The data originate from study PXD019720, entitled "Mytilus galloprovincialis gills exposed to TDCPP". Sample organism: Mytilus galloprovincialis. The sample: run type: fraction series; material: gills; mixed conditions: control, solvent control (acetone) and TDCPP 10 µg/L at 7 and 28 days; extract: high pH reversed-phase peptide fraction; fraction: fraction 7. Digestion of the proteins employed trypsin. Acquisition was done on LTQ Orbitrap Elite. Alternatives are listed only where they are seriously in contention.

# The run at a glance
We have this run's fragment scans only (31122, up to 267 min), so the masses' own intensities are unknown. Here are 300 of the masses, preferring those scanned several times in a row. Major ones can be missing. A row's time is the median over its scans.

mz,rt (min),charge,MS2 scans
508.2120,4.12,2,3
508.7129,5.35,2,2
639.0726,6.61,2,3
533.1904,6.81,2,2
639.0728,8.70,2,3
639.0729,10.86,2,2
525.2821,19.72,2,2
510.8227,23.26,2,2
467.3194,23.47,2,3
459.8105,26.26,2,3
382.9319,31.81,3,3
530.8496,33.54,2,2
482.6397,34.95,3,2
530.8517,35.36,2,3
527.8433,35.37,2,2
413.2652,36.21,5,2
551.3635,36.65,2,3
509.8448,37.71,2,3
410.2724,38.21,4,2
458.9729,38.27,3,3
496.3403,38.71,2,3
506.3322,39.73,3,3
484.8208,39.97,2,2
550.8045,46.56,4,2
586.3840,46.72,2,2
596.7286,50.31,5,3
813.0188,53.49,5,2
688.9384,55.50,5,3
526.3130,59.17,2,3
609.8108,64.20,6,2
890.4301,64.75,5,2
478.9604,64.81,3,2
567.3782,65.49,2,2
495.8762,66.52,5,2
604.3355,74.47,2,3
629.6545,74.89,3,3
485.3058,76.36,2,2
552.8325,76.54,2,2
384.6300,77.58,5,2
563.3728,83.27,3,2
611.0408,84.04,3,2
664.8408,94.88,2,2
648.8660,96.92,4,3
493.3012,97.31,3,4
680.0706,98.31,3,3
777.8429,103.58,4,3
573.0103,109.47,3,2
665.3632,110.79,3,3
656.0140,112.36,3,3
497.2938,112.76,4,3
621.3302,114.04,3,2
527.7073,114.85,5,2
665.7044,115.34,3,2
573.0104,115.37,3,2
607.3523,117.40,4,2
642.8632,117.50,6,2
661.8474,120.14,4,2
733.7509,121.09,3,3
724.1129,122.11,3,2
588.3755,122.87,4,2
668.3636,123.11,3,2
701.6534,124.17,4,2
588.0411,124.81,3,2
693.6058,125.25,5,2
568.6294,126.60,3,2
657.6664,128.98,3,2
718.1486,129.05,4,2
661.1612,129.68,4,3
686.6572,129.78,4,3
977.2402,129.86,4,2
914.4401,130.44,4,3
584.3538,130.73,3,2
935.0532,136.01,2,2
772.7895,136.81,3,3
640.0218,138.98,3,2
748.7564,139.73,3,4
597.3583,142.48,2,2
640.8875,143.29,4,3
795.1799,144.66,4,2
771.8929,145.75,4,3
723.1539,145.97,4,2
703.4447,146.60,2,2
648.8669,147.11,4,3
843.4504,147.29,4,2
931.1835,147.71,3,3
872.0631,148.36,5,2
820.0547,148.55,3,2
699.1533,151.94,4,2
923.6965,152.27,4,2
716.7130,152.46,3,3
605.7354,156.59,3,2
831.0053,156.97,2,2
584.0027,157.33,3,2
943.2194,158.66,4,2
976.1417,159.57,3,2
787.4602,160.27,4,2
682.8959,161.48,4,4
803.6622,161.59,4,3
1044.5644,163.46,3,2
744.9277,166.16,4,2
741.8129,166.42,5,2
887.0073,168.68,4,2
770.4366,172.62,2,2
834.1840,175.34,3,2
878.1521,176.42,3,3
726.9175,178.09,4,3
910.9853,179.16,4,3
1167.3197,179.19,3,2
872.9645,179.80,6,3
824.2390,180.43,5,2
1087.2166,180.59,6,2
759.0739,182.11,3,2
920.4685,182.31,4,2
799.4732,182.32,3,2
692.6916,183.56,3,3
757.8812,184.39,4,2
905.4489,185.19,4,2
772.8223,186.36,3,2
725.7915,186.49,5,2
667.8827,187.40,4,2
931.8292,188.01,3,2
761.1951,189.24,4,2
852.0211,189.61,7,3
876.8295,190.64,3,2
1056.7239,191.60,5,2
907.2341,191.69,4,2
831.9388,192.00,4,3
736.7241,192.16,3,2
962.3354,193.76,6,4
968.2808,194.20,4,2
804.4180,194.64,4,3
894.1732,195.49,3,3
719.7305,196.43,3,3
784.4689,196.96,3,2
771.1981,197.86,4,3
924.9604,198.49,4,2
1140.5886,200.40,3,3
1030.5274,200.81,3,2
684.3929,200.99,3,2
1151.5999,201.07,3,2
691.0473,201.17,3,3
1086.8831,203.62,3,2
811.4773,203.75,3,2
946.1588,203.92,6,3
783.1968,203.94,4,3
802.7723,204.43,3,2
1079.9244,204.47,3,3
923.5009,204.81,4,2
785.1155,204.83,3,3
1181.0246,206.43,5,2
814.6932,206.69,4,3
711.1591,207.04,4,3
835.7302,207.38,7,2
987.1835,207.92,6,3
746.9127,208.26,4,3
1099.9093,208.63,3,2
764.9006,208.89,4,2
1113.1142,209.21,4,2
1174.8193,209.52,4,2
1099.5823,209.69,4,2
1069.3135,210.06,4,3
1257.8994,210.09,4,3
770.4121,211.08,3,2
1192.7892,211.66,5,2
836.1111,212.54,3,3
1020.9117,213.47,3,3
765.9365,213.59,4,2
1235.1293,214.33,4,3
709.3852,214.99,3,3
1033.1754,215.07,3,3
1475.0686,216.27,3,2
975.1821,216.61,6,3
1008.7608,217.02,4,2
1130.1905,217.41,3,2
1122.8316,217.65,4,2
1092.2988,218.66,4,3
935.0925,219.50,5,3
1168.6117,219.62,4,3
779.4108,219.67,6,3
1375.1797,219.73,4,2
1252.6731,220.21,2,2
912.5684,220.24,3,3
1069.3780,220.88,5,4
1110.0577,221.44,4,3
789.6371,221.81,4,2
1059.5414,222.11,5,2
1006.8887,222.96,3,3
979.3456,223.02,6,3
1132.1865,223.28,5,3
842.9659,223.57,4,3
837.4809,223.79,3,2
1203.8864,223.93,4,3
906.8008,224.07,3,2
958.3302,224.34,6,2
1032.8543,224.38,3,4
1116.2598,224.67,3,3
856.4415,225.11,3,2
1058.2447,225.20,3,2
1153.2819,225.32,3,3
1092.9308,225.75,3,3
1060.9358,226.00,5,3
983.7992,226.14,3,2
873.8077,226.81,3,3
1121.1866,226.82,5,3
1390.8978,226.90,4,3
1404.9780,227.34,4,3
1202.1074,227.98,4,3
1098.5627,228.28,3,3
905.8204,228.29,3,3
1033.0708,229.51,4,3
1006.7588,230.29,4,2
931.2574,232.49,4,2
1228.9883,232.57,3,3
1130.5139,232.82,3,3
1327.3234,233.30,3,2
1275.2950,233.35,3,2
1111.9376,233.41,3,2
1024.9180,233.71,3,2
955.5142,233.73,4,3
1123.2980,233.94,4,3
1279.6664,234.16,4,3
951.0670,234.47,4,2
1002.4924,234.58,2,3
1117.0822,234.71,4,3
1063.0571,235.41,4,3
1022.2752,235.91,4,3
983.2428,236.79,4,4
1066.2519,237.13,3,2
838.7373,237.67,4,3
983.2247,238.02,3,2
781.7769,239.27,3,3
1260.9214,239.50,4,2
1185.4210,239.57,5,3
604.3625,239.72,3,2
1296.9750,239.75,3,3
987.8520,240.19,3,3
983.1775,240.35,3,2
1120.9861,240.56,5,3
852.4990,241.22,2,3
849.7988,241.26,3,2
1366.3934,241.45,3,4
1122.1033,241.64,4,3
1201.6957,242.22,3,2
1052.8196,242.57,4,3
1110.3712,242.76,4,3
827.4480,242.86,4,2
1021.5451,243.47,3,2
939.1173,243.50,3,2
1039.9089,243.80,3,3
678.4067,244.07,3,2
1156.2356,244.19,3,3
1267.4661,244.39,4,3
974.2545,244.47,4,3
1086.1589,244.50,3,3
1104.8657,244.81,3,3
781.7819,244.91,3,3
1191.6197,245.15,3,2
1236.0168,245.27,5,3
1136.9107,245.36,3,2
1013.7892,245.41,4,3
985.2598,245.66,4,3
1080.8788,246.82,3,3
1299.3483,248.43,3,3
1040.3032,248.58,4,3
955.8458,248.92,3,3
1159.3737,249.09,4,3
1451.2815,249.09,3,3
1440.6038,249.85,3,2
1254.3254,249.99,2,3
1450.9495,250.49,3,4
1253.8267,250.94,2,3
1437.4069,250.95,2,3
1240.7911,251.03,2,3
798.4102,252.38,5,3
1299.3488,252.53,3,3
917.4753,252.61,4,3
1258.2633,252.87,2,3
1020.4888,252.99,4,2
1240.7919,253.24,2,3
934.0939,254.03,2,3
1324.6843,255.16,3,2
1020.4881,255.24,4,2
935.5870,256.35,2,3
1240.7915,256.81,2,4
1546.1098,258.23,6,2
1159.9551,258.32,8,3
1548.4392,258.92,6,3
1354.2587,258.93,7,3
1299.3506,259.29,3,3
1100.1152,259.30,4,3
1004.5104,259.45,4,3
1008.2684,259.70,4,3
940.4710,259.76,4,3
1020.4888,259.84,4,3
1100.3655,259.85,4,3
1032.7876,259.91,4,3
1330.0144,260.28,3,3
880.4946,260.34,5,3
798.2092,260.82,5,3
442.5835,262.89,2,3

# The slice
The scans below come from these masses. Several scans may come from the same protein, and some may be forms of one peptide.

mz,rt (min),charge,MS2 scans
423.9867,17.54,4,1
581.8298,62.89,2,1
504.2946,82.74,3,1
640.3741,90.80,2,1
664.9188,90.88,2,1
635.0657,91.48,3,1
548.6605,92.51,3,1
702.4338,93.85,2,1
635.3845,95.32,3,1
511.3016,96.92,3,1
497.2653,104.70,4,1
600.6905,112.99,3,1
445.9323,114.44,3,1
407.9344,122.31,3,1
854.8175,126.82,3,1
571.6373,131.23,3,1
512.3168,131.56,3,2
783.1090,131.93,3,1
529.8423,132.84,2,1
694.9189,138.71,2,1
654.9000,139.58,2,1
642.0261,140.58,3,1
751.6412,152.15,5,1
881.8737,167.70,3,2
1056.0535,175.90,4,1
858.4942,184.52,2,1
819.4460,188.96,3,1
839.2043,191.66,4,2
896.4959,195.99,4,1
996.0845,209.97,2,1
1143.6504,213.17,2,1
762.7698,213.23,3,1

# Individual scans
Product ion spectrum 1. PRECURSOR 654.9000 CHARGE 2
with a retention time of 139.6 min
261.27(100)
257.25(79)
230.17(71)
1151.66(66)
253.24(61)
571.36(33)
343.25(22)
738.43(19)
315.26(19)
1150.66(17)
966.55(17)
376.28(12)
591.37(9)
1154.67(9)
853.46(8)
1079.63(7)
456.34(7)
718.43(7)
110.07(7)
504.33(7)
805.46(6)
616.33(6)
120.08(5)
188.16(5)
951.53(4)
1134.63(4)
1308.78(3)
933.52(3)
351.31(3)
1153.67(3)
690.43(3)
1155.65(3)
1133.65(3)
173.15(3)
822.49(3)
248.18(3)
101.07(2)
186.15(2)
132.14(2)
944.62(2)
Assignments: 376.28 = y1 | 504.33 = y2 | 591.37 = y3 | 738.43 = y4 | 853.46 = y5 | 966.55 = y6 | 343.25 = b1 | 456.34 = b2 | 571.36 = b3 | 718.43 = b4 | 805.46 = b5 | 933.52 = b6 | 315.26 = a1 | 690.43 = a4 | 101.07 = Imm-Q | 120.08 = Imm-F | 230.17 = tag ion
Candidates:
1) (tmt)-LLDFSQK(tmt) | secure
Protein: Exportin-1 (MGAL_10B000460, A0A8B6D588)

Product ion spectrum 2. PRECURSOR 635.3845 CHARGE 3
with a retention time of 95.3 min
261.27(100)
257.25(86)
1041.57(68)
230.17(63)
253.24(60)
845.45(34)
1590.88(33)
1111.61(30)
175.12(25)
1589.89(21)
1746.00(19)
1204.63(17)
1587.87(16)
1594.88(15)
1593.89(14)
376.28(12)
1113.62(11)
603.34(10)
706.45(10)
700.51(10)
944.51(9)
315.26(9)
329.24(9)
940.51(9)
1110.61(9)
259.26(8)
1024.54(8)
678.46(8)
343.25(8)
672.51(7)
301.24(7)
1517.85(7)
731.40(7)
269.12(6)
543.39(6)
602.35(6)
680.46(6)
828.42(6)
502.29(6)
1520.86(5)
Assignments: 175.12 = y1 | 502.29 = y4 | 603.34 = y5 | 731.40 = y6 | 845.45 = y7 | 944.51 = y8 | 1041.57 = y9 | 1204.63 = y10 | 343.25 = b1 | 700.51 = b2 | 828.42 = y7-17 | 1024.54 = y9-17 | 315.26 = a1 | 672.51 = a2 | 230.17 = tag ion
Candidates:
1) (tmt)-LK(tmt)YPVNQTVVER | secure
Protein: Phosphoinositide phospholipase C (MGAL_10B076916, A0A8B6EKP0)

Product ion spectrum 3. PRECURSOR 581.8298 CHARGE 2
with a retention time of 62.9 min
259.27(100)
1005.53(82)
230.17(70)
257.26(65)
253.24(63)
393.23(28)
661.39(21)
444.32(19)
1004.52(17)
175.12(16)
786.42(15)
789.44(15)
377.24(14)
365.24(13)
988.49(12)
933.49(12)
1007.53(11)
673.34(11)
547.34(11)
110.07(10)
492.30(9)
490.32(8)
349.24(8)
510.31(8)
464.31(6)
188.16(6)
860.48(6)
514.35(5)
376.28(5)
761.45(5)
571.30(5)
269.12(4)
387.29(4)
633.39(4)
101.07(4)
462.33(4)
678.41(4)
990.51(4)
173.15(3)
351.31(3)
Assignments: 175.12 = y1 | 673.34 = y6 | 786.42 = y7 | 377.24 = b1 | 490.32 = b2 | 547.34 = b3 | 661.39 = b4 | 789.44 = b5 | 860.48 = b6 | 349.24 = a1 | 462.33 = a2 | 633.39 = a4 | 761.45 = a5 | 101.07 = Imm-Q | 230.17 = tag ion
Candidates:
1) (tmt)-FIGNQAQR | secure
Protein: Uncharacterized protein (MGAL_10B090952, A0A8B6DKE0)

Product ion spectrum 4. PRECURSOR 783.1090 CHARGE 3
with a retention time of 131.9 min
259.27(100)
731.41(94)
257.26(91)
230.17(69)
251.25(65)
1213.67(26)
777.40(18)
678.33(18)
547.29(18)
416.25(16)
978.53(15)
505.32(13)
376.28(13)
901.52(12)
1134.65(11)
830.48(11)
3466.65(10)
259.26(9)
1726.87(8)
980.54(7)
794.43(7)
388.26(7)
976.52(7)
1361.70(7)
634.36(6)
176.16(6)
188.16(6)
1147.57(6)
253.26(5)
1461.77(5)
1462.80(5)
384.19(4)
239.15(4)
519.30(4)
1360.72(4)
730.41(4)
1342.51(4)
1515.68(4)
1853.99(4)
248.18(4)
Assignments: 376.28 = y1 | 505.32 = y2 | 634.36 = y3 | 731.41 = y4 | 830.48 = y5 | 901.52 = y6 | 1213.67 = y9 | 416.25 = b1 | 547.29 = b2 | 678.33 = b3 | 777.40 = b4 | 1134.65 = b5 | 388.26 = a1 | 519.30 = a2 | 384.19 = PNTA internal | 230.17 = tag ion
Candidates:
1) (tmt)-WMMVK(tmt)PNTAVPEEK(tmt) | secure
Protein: 2-oxoglutarate dehydrogenase, mitochondrial (MGAL_10B090584, A0A8B6CYF0)

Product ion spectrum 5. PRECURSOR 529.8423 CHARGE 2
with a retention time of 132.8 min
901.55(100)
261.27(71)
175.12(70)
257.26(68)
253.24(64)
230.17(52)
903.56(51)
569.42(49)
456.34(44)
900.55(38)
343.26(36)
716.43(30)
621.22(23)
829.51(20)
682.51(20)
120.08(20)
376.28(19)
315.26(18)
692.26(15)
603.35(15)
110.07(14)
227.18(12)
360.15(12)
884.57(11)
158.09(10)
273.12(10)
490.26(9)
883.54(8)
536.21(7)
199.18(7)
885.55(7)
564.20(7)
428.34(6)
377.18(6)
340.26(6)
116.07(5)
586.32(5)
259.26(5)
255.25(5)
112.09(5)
Assignments: 175.12 = y1 | 377.18 = y3 | 490.26 = y4 | 603.35 = y5 | 716.43 = y6 | 343.26 = b1 | 456.34 = b2 | 569.42 = b3 | 682.51 = b4 | 884.57 = b6 | 158.09 = y1-17 | 273.12 = y2-17 | 360.15 = y3-17 | 586.32 = y5-17 | 315.26 = a1 | 428.34 = a2 | 340.26 = ILL internal | 112.09 = Imm-R-17 | 230.17 = tag ion
Candidates:
1) (tmt)-LILLSDR | secure
Protein: glutamate synthase (ferredoxin) (MGAL_10B086331, A0A8B6E3G0)

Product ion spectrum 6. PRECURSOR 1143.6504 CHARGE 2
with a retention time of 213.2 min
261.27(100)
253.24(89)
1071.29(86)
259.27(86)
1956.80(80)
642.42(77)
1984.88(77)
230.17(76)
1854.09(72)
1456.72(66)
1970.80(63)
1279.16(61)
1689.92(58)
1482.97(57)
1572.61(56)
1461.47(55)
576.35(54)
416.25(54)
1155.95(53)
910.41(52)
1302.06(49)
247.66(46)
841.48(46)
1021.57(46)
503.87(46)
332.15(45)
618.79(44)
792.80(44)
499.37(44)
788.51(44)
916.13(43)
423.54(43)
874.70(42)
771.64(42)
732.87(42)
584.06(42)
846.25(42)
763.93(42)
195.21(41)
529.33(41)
Assignments: 576.35 = y3 | 788.51 = y5 | 416.25 = b1 | 529.33 = b2 | 642.42 = b3 | 230.17 = tag ion
Candidates:
1) (tmt)-WLLLC(cam)NPGLSDVIAEK(tmt) | probable
Protein: Alpha-1,4 glucan phosphorylase (MGAL_10B047227, A0A8B6CW94)

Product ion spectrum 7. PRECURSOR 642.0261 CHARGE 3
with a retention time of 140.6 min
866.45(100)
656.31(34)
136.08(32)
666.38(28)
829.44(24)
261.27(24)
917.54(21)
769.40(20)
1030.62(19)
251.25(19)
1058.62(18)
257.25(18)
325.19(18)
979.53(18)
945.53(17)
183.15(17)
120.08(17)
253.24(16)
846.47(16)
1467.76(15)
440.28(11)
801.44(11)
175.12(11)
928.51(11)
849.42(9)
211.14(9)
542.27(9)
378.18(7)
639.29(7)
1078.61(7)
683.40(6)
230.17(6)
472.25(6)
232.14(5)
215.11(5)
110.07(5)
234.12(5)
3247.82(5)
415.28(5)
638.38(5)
Assignments: 175.12 = y1 | 232.14 = y2 | 542.27 = y4 | 656.31 = y5 | 769.40 = y6 | 866.45 = y7 | 979.53 = y8 | 1078.61 = y9 | 1467.76 = y12 | 683.40 = b4 | 846.47 = b5 | 945.53 = b6 | 1058.62 = b7 | 215.11 = y2-17 | 378.18 = y3-17 | 639.29 = y5-17 | 849.42 = y7-17 | 440.28 = b2-17 | 666.38 = b4-17 | 829.44 = b5-17 | 928.51 = b6-17 | 917.54 = a6 | 1030.62 = a7 | 183.15 = LP-28 internal | 211.14 = LP internal | 325.19 = PIN internal | 472.25 = PINF internal | 120.08 = Imm-F | 136.08 = Imm-Y | 230.17 = tag ion
Candidates:
1) (tmt)-ARPEYVLPINFYGR | secure
Protein: Alpha-1,4 glucan phosphorylase (MGAL_10B047227, A0A8B6CW94)

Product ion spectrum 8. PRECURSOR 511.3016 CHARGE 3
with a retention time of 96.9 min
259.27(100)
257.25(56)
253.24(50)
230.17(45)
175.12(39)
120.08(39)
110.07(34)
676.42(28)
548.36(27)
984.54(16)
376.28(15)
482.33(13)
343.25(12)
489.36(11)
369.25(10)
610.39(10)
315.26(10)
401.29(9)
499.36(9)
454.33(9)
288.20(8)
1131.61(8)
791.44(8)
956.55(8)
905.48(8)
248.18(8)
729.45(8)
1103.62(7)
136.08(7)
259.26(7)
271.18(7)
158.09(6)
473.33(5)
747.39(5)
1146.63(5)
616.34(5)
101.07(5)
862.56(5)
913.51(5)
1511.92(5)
Assignments: 175.12 = y1 | 288.20 = y2 | 401.29 = y3 | 548.36 = y4 | 676.42 = y6 | 791.44 = y7 | 905.48 = y8 | 1146.63 = y10 | 499.36 = b2 | 913.51 = b6 | 984.54 = b7 | 1131.61 = b8 | 158.09 = y1-17 | 271.18 = y2-17 | 482.33 = b2-17 | 610.39 = b3-17 | 956.55 = a7 | 1103.62 = a8 | 101.07 = Imm-Q | 120.08 = Imm-F | 230.17 = tag ion
Candidates:
1) (tmt)-RIQNDGAFLLR | secure
Protein: Phosphoinositide phospholipase C (MGAL_10B076916, A0A8B6EKP0)

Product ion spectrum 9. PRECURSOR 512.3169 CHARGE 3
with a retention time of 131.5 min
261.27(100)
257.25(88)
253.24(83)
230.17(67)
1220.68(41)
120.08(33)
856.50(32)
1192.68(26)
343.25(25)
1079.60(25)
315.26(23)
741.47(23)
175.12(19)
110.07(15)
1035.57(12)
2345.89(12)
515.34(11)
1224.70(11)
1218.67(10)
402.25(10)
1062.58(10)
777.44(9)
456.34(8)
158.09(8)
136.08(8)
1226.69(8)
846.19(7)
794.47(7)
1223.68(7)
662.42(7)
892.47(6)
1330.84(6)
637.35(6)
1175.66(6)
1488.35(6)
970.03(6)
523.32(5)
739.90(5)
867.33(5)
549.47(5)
Assignments: 175.12 = y1 | 794.47 = y4 | 1079.60 = y7 | 1192.68 = y8 | 343.25 = b1 | 456.34 = b2 | 741.47 = b5 | 856.50 = b6 | 158.09 = y1-17 | 515.34 = y2-17 | 662.42 = y3-17 | 777.44 = y4-17 | 892.47 = y5-17 | 1062.58 = y7-17 | 1175.66 = y8-17 | 315.26 = a1 | 120.08 = Imm-F | 230.17 = tag ion
Candidates:
1) (tmt)-ILGIDDFK(tmt)R | secure
Protein: Phosphoinositide phospholipase C (MGAL_10B076916, A0A8B6EKP0)

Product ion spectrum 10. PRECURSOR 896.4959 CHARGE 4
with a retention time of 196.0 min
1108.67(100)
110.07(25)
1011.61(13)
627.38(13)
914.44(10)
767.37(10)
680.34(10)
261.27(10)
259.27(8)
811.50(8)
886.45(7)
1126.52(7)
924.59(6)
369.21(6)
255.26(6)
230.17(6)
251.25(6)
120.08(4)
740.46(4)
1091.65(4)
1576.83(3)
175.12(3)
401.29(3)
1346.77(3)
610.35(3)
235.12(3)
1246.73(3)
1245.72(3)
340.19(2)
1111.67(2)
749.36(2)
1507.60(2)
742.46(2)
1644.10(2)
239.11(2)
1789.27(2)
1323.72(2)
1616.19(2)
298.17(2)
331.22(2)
Assignments: 175.12 = y1 | 401.29 = y3 | 627.38 = y5 | 740.46 = y6 | 811.50 = y7 | 924.59 = y8 | 1011.61 = y9 | 1108.67 = y10 | 1245.72 = y11 | 1346.77 = y12 | 331.22 = b1 | 680.34 = b4 | 767.37 = b5 | 914.44 = b6 | 1126.52 = b8 | 610.35 = y5-17 | 1091.65 = y10-17 | 749.36 = b5-18 | 886.45 = a6 | 235.12 = HP internal | 239.11 = TH internal | 298.17 = PSL internal | 340.19 = IPE internal | 369.21 = PSLA internal | 110.07 = Imm-H | 120.08 = Imm-F | 230.17 = tag ion | 1246.73 = y11+i
Candidates:
1) (tmt)-TSFDSFPDK(tmt)VAIQLNDTHPSLAIPELLR | secure
Protein: Alpha-1,4 glucan phosphorylase (MGAL_10B047227, A0A8B6CW94)

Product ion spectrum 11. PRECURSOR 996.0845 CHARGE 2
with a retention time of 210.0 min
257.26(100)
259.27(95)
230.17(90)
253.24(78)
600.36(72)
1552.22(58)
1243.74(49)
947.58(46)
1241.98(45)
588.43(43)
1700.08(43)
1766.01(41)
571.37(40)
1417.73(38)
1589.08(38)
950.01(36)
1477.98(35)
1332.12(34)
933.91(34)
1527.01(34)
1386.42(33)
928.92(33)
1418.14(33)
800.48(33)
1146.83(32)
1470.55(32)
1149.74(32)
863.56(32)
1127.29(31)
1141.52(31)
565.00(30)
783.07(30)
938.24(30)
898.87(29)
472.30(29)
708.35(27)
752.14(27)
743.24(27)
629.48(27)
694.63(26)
Assignments: 588.43 = y3 | 947.58 = y6 | 472.30 = b2 | 600.36 = b3 | 800.48 = b5 | 230.17 = tag ion
Candidates:
1) (tmt)-IEQISPFPFDLVK(tmt) | probable
Protein: 2-oxoglutarate dehydrogenase, mitochondrial (MGAL_10B090584, A0A8B6CYF0)

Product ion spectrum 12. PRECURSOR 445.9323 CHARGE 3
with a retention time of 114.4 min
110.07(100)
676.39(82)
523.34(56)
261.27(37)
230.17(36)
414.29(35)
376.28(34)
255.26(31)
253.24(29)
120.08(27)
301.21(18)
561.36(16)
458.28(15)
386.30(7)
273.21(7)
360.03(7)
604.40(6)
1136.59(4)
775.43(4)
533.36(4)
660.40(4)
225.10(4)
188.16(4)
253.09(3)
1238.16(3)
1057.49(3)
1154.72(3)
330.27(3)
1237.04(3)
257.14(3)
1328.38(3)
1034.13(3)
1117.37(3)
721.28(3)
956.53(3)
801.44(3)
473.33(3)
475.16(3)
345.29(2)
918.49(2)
Assignments: 376.28 = y1 | 523.34 = y2 | 660.40 = y3 | 775.43 = y4 | 301.21 = b1 | 414.29 = b2 | 561.36 = b3 | 676.39 = b4 | 273.21 = a1 | 386.30 = a2 | 533.36 = a3 | 225.10 = DH-28 internal | 253.09 = DH internal | 110.07 = Imm-H | 120.08 = Imm-F | 230.17 = tag ion
Candidates:
1) (tmt)-ALFDHFK(tmt) | secure
Protein: Ion transport domain-containing protein (MGAL_10B054079, A0A8B6EP15)

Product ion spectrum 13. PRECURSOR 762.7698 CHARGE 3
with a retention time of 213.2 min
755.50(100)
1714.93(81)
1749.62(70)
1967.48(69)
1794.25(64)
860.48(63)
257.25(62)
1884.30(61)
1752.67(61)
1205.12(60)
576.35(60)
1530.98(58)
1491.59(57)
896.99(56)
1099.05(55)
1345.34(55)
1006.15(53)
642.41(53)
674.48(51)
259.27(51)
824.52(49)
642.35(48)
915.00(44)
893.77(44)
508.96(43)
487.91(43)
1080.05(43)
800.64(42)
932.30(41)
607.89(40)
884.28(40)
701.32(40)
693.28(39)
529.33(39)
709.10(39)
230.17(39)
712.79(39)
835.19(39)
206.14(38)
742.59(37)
Same neutral mass as scan 6, at another charge and at about the same time. Shared peaks include that scan's b2, b3 and y3.
Assignments: 576.35 = y3 | 529.33 = b2 | 642.41 = b3 | 755.50 = b4 | 230.17 = tag ion
Candidates:
1) (tmt)-WLLLC(cam)NPGLSDVIAEK(tmt) | probable
Protein: Alpha-1,4 glucan phosphorylase (MGAL_10B047227, A0A8B6CW94)

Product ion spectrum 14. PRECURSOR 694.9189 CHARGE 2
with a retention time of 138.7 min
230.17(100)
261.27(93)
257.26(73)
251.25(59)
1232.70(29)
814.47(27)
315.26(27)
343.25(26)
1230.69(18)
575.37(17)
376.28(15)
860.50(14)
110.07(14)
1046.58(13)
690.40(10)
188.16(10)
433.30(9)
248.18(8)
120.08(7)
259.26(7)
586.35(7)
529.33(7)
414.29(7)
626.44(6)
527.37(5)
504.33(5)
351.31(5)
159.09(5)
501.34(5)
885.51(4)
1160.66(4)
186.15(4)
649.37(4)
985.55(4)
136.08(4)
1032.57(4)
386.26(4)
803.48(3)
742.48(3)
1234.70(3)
Assignments: 376.28 = y1 | 504.33 = y2 | 575.37 = y3 | 690.40 = y4 | 803.48 = y5 | 860.50 = y6 | 1046.58 = y7 | 343.25 = b1 | 529.33 = b2 | 586.35 = b3 | 814.47 = b5 | 885.51 = b6 | 315.26 = a1 | 501.34 = a2 | 159.09 = Imm-W | 230.17 = tag ion
Candidates:
1) (tmt)-LWGLDAQK(tmt) | secure
Protein: Ubiquitin-like 1-activating enzyme E1 A (MGAL_10B081766, A0A8B6H759)

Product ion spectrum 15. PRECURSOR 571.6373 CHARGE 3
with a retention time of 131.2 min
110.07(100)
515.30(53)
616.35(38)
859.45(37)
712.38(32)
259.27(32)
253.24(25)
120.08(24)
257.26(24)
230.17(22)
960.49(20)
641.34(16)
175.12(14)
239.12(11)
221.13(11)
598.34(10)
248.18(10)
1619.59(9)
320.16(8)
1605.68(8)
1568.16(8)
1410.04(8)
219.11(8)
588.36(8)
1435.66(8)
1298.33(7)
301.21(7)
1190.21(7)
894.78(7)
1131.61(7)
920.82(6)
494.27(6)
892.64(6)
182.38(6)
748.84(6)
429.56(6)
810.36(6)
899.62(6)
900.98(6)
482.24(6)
Assignments: 175.12 = y1 | 494.27 = y4 | 641.34 = y5 | 712.38 = y6 | 859.45 = y7 | 960.49 = y8 | 301.21 = b1 | 515.30 = b3 | 616.35 = b4 | 598.34 = b4-18 | 588.36 = a4 | 219.11 = FA internal | 239.12 = TH internal | 320.16 = TFA internal | 110.07 = Imm-H | 120.08 = Imm-F | 230.17 = tag ion
Candidates:
1) (tmt)-AVDTHTFAFATFR | secure
Protein: tRNA (uracil(54)-C(5))-methyltransferase (MGAL_10B092351, A0A8B6EMX8)

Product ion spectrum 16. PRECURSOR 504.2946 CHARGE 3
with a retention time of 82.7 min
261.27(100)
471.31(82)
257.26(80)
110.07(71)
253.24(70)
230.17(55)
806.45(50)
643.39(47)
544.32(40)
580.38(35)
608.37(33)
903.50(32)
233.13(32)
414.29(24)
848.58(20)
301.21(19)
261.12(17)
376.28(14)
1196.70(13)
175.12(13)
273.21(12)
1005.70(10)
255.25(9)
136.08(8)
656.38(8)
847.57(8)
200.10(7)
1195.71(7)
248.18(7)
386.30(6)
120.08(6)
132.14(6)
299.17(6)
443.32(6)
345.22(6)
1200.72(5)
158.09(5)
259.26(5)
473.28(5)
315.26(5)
Assignments: 175.12 = y1 | 345.22 = y3 | 473.28 = y4 | 544.32 = y5 | 643.39 = y6 | 806.45 = y7 | 903.50 = y8 | 301.21 = b1 | 414.29 = b2 | 471.31 = b3 | 608.37 = b4 | 158.09 = y1-17 | 273.21 = a1 | 386.30 = a2 | 443.32 = a3 | 580.38 = a4 | 200.10 = AQ internal | 233.13 = PY-28 internal | 261.12 = PY internal | 299.17 = VAQ internal | 110.07 = Imm-H | 136.08 = Imm-Y | 230.17 = tag ion
Candidates:
1) (tmt)-ALGHPYVAQLGR | secure
Protein: Exportin-1 (MGAL_10B000460, A0A8B6D588)

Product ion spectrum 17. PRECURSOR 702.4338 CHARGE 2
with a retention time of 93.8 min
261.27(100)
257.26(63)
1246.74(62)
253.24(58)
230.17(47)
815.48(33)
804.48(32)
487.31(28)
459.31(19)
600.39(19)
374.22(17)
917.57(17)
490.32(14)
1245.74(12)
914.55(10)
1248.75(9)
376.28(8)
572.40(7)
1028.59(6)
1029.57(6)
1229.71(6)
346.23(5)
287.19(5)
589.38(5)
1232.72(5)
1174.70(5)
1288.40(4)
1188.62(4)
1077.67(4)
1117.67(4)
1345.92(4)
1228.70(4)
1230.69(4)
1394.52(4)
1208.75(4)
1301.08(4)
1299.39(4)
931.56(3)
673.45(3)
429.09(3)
Assignments: 376.28 = y1 | 490.32 = y2 | 589.38 = y3 | 804.48 = y5 | 917.57 = y6 | 1117.67 = y8 | 287.19 = b1 | 374.22 = b2 | 487.31 = b3 | 600.39 = b4 | 815.48 = b6 | 914.55 = b7 | 1028.59 = b8 | 346.23 = a2 | 459.31 = a3 | 572.40 = a4 | 230.17 = tag ion
Candidates:
1) (tmt)-GSIITNVNK(tmt) | secure
Protein: Phosphoinositide phospholipase C (MGAL_10B076916, A0A8B6EKP0)

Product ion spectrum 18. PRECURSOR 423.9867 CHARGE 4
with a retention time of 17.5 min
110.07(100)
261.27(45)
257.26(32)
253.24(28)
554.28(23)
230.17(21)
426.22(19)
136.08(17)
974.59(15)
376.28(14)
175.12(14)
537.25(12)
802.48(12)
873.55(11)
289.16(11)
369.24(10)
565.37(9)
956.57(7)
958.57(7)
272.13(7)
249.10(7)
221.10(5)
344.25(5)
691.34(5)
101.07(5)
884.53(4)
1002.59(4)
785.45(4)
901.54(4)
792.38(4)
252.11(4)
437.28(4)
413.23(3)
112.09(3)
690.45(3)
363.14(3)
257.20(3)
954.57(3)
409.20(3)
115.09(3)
Assignments: 175.12 = y1 | 289.16 = y2 | 426.22 = y3 | 554.28 = y4 | 691.34 = y5 | 792.38 = y6 | 802.48 = b5 | 901.54 = b6 | 1002.59 = b7 | 272.13 = y2-17 | 409.20 = y3-17 | 537.25 = y4-17 | 565.37 = b3-17 | 785.45 = b5-17 | 873.55 = a6 | 974.59 = a7 | 252.11 = HN internal | 101.07 = Imm-Q | 110.07 = Imm-H | 112.09 = Imm-R-17 | 136.08 = Imm-Y | 230.17 = tag ion
Candidates:
1) (tmt)-RPVYGVTHQHNR | secure
Protein: Uncharacterized protein (MGAL_10B089235, A0A8B6E081)

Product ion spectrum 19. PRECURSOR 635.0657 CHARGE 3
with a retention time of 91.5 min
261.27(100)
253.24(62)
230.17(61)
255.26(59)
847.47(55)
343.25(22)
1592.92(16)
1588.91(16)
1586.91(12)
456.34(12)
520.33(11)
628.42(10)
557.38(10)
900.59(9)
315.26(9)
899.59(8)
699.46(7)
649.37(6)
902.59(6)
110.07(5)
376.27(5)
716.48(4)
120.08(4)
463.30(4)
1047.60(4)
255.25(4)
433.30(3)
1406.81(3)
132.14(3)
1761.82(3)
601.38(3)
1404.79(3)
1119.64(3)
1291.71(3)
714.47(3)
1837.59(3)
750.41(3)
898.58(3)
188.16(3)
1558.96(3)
Assignments: 376.27 = y1 | 463.30 = y2 | 520.33 = y3 | 649.37 = y4 | 750.41 = y5 | 847.47 = y6 | 343.25 = b1 | 456.34 = b2 | 557.38 = b3 | 628.42 = b4 | 699.46 = b5 | 315.26 = a1 | 601.38 = TAAK(tmt) internal | 230.17 = tag ion
Candidates:
1) (tmt)-LITAAK(tmt)PTEGSK(tmt) | secure
Protein: Lipocalin/cytosolic fatty-acid binding domain-containing protein (MGAL_10B083849, A0A8B6FCM4)

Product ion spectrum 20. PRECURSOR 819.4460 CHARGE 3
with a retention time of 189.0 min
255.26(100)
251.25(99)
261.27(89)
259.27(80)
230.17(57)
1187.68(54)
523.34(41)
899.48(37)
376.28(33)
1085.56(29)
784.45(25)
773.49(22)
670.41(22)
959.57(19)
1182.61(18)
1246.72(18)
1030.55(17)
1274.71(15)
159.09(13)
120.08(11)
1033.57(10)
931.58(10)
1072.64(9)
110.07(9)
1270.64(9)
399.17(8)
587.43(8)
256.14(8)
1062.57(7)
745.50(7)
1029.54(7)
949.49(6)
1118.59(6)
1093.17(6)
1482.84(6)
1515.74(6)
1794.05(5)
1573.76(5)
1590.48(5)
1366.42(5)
Assignments: 376.28 = y1 | 523.34 = y2 | 670.41 = y3 | 784.45 = y4 | 899.48 = y5 | 1085.56 = y6 | 1182.61 = y7 | 587.43 = b1 | 773.49 = b3 | 959.57 = b4 | 1072.64 = b5 | 1187.68 = b6 | 1274.71 = b7 | 745.50 = a3 | 931.58 = a4 | 1246.72 = a7 | 399.17 = PWD internal | 120.08 = Imm-F | 159.09 = Imm-W | 230.17 = tag ion
Candidates:
1) (tmt)-K(tmt)GEWLDSPWDNFFK(tmt) | secure
Protein: 2-oxoglutarate dehydrogenase, mitochondrial (MGAL_10B090584, A0A8B6CYF0)

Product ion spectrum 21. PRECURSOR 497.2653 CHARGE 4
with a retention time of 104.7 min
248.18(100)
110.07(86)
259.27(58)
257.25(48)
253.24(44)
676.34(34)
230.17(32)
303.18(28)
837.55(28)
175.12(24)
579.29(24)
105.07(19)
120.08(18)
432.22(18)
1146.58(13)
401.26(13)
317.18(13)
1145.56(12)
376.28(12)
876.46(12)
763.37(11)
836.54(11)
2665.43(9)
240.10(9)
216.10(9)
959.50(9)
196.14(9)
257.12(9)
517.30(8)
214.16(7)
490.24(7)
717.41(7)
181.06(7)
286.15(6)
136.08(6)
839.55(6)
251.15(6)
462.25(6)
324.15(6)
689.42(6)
Assignments: 175.12 = y1 | 303.18 = y2 | 432.22 = y3 | 579.29 = y4 | 676.34 = y5 | 763.37 = y6 | 876.46 = y7 | 286.15 = y2-17 | 959.50 = y8-18 | 110.07 = Imm-H | 120.08 = Imm-F | 230.17 = tag ion
Candidates:
1) (tmt)-SQQIHWTLSPFEQR | secure
Protein: Cytochrome b-c1 complex subunit 8 (MGAL_10B082329, A0A8B6EZJ9)

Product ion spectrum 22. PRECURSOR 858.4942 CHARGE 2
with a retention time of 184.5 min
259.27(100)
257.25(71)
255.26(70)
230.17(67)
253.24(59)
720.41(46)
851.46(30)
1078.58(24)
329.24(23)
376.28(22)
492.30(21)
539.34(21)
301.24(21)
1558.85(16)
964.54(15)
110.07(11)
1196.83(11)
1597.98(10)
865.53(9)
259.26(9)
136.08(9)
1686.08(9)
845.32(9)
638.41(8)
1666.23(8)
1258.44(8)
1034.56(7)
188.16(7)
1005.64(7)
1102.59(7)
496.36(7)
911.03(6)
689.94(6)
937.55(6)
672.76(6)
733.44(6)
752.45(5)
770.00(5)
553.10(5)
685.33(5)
Assignments: 376.28 = y1 | 539.34 = y2 | 638.41 = y3 | 752.45 = y4 | 865.53 = y5 | 329.24 = b1 | 492.30 = b2 | 720.41 = b4 | 851.46 = b5 | 964.54 = b6 | 1078.58 = b7 | 301.24 = a1 | 136.08 = Imm-Y | 230.17 = tag ion
Candidates:
1) (tmt)-VYLDMLNVYK(tmt) | secure
Protein: Exportin-1 (MGAL_10B000460, A0A8B6D588)

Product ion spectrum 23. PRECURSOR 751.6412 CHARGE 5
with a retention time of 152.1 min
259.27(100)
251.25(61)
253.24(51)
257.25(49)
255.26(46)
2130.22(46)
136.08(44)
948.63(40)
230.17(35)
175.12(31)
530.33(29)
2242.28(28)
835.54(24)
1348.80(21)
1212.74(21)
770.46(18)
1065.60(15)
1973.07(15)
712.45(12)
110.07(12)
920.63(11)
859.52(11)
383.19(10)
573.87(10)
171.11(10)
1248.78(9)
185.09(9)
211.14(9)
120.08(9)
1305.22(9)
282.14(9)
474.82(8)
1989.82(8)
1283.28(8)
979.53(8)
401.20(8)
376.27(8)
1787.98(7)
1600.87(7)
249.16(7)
Assignments: 175.12 = y1 | 530.33 = y4 | 1212.74 = y8 | 2130.22 = y15 | 1065.60 = y15^2 | 835.54 = b3 | 948.63 = b4 | 474.82 = b4^2 | 573.87 = b6^2 | 1348.80 = b8 | 920.63 = a4 | 401.20 = PTTT internal | 120.08 = Imm-F | 136.08 = Imm-Y | 230.17 = tag ion
Candidates:
1) (tmt)-K(tmt)FTLPTTTYIGGSETEK(tmt)PLK(tmt)DIIER | probable
Protein: 2-oxoglutarate dehydrogenase, mitochondrial (MGAL_10B090584, A0A8B6CYF0)

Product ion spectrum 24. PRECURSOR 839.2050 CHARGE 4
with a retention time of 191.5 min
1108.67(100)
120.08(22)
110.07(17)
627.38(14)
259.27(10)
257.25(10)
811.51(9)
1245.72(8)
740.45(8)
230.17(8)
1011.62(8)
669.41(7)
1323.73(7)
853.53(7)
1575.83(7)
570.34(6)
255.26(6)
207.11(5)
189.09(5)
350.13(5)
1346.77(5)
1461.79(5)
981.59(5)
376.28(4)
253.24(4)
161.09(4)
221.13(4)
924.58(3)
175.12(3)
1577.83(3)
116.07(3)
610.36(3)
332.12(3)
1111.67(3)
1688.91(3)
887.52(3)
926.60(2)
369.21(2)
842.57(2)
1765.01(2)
Compared with scan 10, this peptide measures about 229.16 Da lighter. Recurring here: that scan's y1, y5, y7, y8, y9, y10, y11 and y12.
Assignments: 175.12 = y1 | 627.38 = y5 | 811.51 = y7 | 924.58 = y8 | 1011.62 = y9 | 1108.67 = y10 | 1245.72 = y11 | 1346.77 = y12 | 1461.79 = y13 | 1575.83 = y14 | 1688.91 = y15 | 189.09 = b2 | 610.36 = y5-17 | 161.09 = a2 | 332.12 = SFD-18 internal | 350.13 = SFD internal | 369.21 = PSLA internal | 570.34 = PDK(tmt) internal | 669.41 = PDK(tmt)V internal | 740.45 = PDK(tmt)VA internal | 853.53 = PDK(tmt)VAI internal | 110.07 = Imm-H | 120.08 = Imm-F | 230.17 = tag ion
Candidates:
1) TSFDSFPDK(tmt)VAIQLNDTHPSLAIPELLR | probable
Protein: Alpha-1,4 glucan phosphorylase (MGAL_10B047227, A0A8B6CW94)

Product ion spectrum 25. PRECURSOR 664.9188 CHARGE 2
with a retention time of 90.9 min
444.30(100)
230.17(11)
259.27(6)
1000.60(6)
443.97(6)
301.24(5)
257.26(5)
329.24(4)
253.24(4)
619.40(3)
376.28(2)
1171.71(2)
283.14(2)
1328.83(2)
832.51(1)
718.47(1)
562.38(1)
Assignments: 376.28 = y1 | 562.38 = y3 | 619.40 = y4 | 718.47 = y5 | 832.51 = y6 | 1000.60 = y8 | 329.24 = b1 | 301.24 = a1 | 1328.83 = parent | 230.17 = tag ion
Candidates:
1) (tmt)-VPANVGSVK(tmt) | secure
Protein: Granulins domain-containing protein (MGAL_10B073416, A0A8B6EV71)

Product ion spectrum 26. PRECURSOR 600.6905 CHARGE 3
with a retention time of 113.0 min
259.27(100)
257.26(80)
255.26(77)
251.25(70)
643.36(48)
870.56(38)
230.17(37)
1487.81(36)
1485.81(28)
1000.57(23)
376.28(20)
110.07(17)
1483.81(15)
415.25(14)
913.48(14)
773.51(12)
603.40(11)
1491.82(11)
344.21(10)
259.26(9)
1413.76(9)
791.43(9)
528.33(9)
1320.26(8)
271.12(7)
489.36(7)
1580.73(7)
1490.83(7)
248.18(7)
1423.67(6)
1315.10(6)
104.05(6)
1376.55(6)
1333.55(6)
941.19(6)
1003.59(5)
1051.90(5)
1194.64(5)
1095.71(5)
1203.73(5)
Assignments: 376.28 = y1 | 489.36 = y2 | 603.40 = y3 | 773.51 = y5 | 870.56 = y6 | 344.21 = b1 | 415.25 = b2 | 528.33 = b3 | 643.36 = b4 | 913.48 = b6-17 | 104.05 = Imm-M | 230.17 = tag ion
Candidates:
1) (tmt)-NALDMRPGINIK(tmt) | secure
Protein: glutamate synthase (ferredoxin) (MGAL_10B086331, A0A8B6E3G0)

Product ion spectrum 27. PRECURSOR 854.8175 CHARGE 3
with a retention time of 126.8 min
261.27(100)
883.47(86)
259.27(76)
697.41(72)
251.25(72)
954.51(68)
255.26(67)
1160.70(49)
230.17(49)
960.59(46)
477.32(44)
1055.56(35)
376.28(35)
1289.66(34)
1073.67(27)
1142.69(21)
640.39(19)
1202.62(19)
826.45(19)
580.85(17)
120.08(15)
Assignments: 376.28 = y1 | 477.32 = y2 | 640.39 = y3 | 697.41 = y4 | 826.45 = y5 | 883.47 = y6 | 954.51 = y7 | 1055.56 = y8 | 1202.62 = y9 | 1289.66 = y10 | 960.59 = b6 | 1073.67 = b7 | 1160.70 = b8 | 580.85 = b8^2 | 1142.69 = b8-18 | 120.08 = Imm-F | 230.17 = tag ion
Candidates:
1) (tmt)-K(tmt)GSSAALSISFTAGEGYTK(tmt) | secure
Protein: Niemann-Pick C2 protein (MGAL_10B001793, A0A8B6F0S7)

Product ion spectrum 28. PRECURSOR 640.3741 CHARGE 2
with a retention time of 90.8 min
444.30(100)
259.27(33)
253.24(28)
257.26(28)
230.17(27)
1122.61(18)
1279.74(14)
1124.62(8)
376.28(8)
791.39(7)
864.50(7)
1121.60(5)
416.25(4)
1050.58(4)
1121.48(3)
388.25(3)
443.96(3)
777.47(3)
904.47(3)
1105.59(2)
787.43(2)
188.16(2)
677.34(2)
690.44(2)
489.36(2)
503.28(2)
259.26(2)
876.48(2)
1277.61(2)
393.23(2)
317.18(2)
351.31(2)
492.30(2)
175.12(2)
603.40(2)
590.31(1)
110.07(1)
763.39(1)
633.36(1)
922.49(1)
Assignments: 376.28 = y1 | 489.36 = y2 | 603.40 = y3 | 690.44 = y4 | 777.47 = y5 | 864.50 = y6 | 416.25 = b1 | 503.28 = b2 | 590.31 = b3 | 677.34 = b4 | 791.39 = b5 | 904.47 = b6 | 388.25 = a1 | 763.39 = a5 | 876.48 = a6 | 1279.74 = parent | 230.17 = tag ion
Candidates:
1) (tmt)-WSSSNIK(tmt) | probable
Protein: Uncharacterized protein (MGAL_10B057428, A0A8B6DPA5)

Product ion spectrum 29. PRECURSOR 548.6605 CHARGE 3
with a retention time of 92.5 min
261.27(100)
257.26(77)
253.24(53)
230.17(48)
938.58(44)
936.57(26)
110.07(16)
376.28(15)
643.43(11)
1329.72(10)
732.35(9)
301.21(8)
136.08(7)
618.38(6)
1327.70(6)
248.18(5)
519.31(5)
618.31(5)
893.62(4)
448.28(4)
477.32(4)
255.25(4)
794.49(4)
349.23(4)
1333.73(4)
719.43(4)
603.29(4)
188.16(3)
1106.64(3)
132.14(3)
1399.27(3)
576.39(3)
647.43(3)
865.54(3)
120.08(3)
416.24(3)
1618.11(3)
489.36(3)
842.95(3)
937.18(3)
Assignments: 376.28 = y1 | 643.43 = y4 | 301.21 = b1 | 416.24 = b2 | 618.31 = b4 | 732.35 = b5 | 230.17 = tag ion
Candidates:
1) (tmt)-ADMANLRPVAK(tmt) | probable
Protein: glutamate synthase (ferredoxin) (MGAL_10B086331, A0A8B6E3G0)

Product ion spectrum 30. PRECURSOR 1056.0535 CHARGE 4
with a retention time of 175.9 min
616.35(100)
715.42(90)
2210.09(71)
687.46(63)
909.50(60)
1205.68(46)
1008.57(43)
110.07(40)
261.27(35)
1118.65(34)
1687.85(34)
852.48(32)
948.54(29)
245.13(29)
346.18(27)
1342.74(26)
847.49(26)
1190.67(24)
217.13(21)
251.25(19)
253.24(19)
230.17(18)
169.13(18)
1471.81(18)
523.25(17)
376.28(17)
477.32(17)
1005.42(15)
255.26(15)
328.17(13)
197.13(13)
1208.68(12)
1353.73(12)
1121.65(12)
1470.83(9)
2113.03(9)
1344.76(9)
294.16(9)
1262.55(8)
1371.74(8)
Assignments: 376.28 = y1 | 477.32 = y2 | 687.46 = y4 | 847.49 = y5 | 948.54 = y6 | 1118.65 = y8 | 1205.68 = y9 | 1342.74 = y10 | 1687.85 = y13 | 2113.03 = y17 | 2210.09 = y18 | 616.35 = b4 | 715.42 = b5 | 852.48 = b6 | 909.50 = b7 | 1008.57 = b8 | 1121.65 = b9 | 1208.68 = b10 | 1371.74 = b11 | 1470.83 = b12 | 1190.67 = b10-18 | 1353.73 = b11-18 | 169.13 = VP-28 internal | 197.13 = VP internal | 217.13 = PF-28 internal | 245.13 = PF internal | 294.16 = VHG internal | 328.17 = PFT-18 internal | 346.18 = PFT internal | 523.25 = PPNVD internal | 110.07 = Imm-H | 230.17 = tag ion
Candidates:
1) (tmt)-VTADVHGVISYVPVPFTPPNVDGC(cam)QHSGLTC(cam)PLTK(tmt) | secure
Protein: Niemann-Pick C2 protein (MGAL_10B001793, A0A8B6F0S7)

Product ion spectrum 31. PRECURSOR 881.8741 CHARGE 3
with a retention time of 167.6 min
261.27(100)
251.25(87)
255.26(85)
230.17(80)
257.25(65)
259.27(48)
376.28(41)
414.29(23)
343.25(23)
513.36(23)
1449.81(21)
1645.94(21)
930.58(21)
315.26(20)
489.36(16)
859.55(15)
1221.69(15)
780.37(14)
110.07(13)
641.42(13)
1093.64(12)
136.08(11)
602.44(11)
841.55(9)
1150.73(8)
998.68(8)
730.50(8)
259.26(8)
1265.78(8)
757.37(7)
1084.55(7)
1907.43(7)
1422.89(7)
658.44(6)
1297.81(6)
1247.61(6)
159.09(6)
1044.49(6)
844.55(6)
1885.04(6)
Assignments: 376.28 = y1 | 489.36 = y2 | 602.44 = y3 | 730.50 = y4 | 859.55 = y5 | 930.58 = y6 | 1093.64 = y7 | 1221.69 = y8 | 1449.81 = y10 | 1645.94 = y12 | 343.25 = b1 | 414.29 = b2 | 513.36 = b3 | 641.42 = b4 | 998.68 = b5 | 315.26 = a1 | 136.08 = Imm-Y | 230.17 = tag ion
Candidates:
1) (tmt)-IAVQK(tmt)PVLDQYAEQLIK(tmt) | secure
Protein: 2-oxoglutarate dehydrogenase, mitochondrial (MGAL_10B090584, A0A8B6CYF0)
Probably mixed in: (tmt)-GSEYNHSWNAVYIDDNWYLVDSHWATR (4+), giving 757.37 = y6 | 780.37 = b5 | 1084.55 = y9 | 1247.61 = y10

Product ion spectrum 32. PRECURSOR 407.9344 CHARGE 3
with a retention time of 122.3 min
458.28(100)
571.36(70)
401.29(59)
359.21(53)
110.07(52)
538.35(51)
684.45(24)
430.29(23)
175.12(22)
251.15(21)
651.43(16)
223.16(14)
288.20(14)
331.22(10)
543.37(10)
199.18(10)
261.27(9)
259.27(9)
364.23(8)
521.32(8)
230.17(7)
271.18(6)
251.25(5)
Assignments: 175.12 = y1 | 288.20 = y2 | 401.29 = y3 | 538.35 = y4 | 651.43 = y5 | 359.21 = b1 | 458.28 = b2 | 571.36 = b3 | 684.45 = b4 | 271.18 = y2-17 | 521.32 = y4-17 | 331.22 = a1 | 430.29 = a2 | 543.37 = a3 | 223.16 = LH-28 internal | 251.15 = LH internal | 364.23 = LLH internal | 110.07 = Imm-H | 230.17 = tag ion
Candidates:
1) (tmt)-EVLLHLIR | secure
Protein: Uncharacterized protein (MGAL_10B090952, A0A8B6DKE0)

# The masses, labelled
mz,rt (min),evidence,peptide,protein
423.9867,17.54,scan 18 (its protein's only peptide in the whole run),(tmt)-RPVYGVTHQHNR,Uncharacterized protein (A0A8B6E081) (rests on one peptide)
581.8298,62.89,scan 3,(tmt)-FIGNQAQR,Uncharacterized protein (A0A8B6DKE0)
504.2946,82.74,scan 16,(tmt)-ALGHPYVAQLGR,Exportin-1 (A0A8B6D588)
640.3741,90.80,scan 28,(tmt)-WSSSNIK(tmt),Uncharacterized protein (A0A8B6DPA5)
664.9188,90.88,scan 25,(tmt)-VPANVGSVK(tmt),Granulins domain-containing protein (A0A8B6EV71)
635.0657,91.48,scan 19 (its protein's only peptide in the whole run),(tmt)-LITAAK(tmt)PTEGSK(tmt),Lipocalin/cytosolic fatty-acid binding domain-containing protein (A0A8B6FCM4) (rests on one peptide)
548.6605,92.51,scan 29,(tmt)-ADMANLRPVAK(tmt),glutamate synthase (ferredoxin) (A0A8B6E3G0)
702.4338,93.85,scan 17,(tmt)-GSIITNVNK(tmt),Phosphoinositide phospholipase C (A0A8B6EKP0)
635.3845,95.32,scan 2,(tmt)-LK(tmt)YPVNQTVVER,Phosphoinositide phospholipase C (A0A8B6EKP0)
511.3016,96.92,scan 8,(tmt)-RIQNDGAFLLR,Phosphoinositide phospholipase C (A0A8B6EKP0)
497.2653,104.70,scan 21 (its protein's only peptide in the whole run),(tmt)-SQQIHWTLSPFEQR,Cytochrome b-c1 complex subunit 8 (A0A8B6EZJ9) (rests on one peptide)
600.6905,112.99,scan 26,(tmt)-NALDMRPGINIK(tmt),glutamate synthase (ferredoxin) (A0A8B6E3G0)
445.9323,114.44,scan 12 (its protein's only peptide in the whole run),(tmt)-ALFDHFK(tmt),Ion transport domain-containing protein (A0A8B6EP15) (rests on one peptide)
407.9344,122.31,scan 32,(tmt)-EVLLHLIR,Uncharacterized protein (A0A8B6DKE0)
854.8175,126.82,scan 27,(tmt)-K(tmt)GSSAALSISFTAGEGYTK(tmt),Niemann-Pick C2 protein (A0A8B6F0S7)
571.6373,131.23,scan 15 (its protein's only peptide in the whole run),(tmt)-AVDTHTFAFATFR,tRNA (uracil(54)-C(5))-methyltransferase (A0A8B6EMX8) (rests on one peptide)
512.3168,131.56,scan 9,(tmt)-ILGIDDFK(tmt)R,Phosphoinositide phospholipase C (A0A8B6EKP0)
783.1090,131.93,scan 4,(tmt)-WMMVK(tmt)PNTAVPEEK(tmt),"2-oxoglutarate dehydrogenase, mitochondrial (A0A8B6CYF0)"
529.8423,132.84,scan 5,(tmt)-LILLSDR,glutamate synthase (ferredoxin) (A0A8B6E3G0)
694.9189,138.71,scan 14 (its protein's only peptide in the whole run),(tmt)-LWGLDAQK(tmt),Ubiquitin-like 1-activating enzyme E1 A (A0A8B6H759) (rests on one peptide)
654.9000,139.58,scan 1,(tmt)-LLDFSQK(tmt),Exportin-1 (A0A8B6D588)
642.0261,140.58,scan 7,(tmt)-ARPEYVLPINFYGR,"Alpha-1,4 glucan phosphorylase (A0A8B6CW94)"
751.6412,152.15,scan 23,(tmt)-K(tmt)FTLPTTTYIGGSETEK(tmt)PLK(tmt)DIIER,"2-oxoglutarate dehydrogenase, mitochondrial (A0A8B6CYF0)"
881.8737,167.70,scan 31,(tmt)-IAVQK(tmt)PVLDQYAEQLIK(tmt),"2-oxoglutarate dehydrogenase, mitochondrial (A0A8B6CYF0)"
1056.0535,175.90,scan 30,(tmt)-VTADVHGVISYVPVPFTPPNVDGC(cam)QHSGLTC(cam)PLTK(tmt),Niemann-Pick C2 protein (A0A8B6F0S7)
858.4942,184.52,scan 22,(tmt)-VYLDMLNVYK(tmt),Exportin-1 (A0A8B6D588)
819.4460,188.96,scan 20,(tmt)-K(tmt)GEWLDSPWDNFFK(tmt),"2-oxoglutarate dehydrogenase, mitochondrial (A0A8B6CYF0)"
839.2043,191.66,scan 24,TSFDSFPDK(tmt)VAIQLNDTHPSLAIPELLR,"Alpha-1,4 glucan phosphorylase (A0A8B6CW94)"
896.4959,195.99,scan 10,(tmt)-TSFDSFPDK(tmt)VAIQLNDTHPSLAIPELLR,"Alpha-1,4 glucan phosphorylase (A0A8B6CW94)"
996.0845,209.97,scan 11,(tmt)-IEQISPFPFDLVK(tmt),"2-oxoglutarate dehydrogenase, mitochondrial (A0A8B6CYF0)"
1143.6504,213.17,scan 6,(tmt)-WLLLC(cam)NPGLSDVIAEK(tmt),"Alpha-1,4 glucan phosphorylase (A0A8B6CW94)"
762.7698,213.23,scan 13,(tmt)-WLLLC(cam)NPGLSDVIAEK(tmt),"Alpha-1,4 glucan phosphorylase (A0A8B6CW94)"

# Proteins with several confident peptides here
- Scans 1, 16 and 22: 3 peptides of Exportin-1 (MGAL_10B000460, A0A8B6D588). These scans cover residues 18-24 and 704-725 of its 1075 residues.
- Scans 2, 8, 9 and 17: 4 peptides of Phosphoinositide phospholipase C (MGAL_10B076916, A0A8B6EKP0). These scans cover residues 580-590, 647-658, 736-744 and 1194-1202 of its 1321 residues.
- Scans 3 and 32: 2 peptides of Uncharacterized protein (MGAL_10B090952, A0A8B6DKE0). These scans cover residues 111-126 of its 135 residues.
- Scans 4, 11, 20, 23 and 31: 5 peptides of 2-oxoglutarate dehydrogenase, mitochondrial (MGAL_10B090584, A0A8B6CYF0). These scans cover residues 158-182, 503-519, 551-564, 573-586 and 901-913 of its 993 residues.
- Scans 5, 26 and 29: 3 peptides of glutamate synthase (ferredoxin) (MGAL_10B086331, A0A8B6E3G0). These scans cover residues 472-482, 678-684 and 1270-1281 of its 1465 residues.
- Scans 6, 7, 10, 13 and 24: 3 peptides of Alpha-1,4 glucan phosphorylase (MGAL_10B047227, A0A8B6CW94). These scans cover residues 194-207, 326-353 and 493-508 of its 855 residues.
- Scans 27 and 30: 2 peptides of Niemann-Pick C2 protein (MGAL_10B001793, A0A8B6F0S7). These scans cover residues 52-105 of its 151 residues.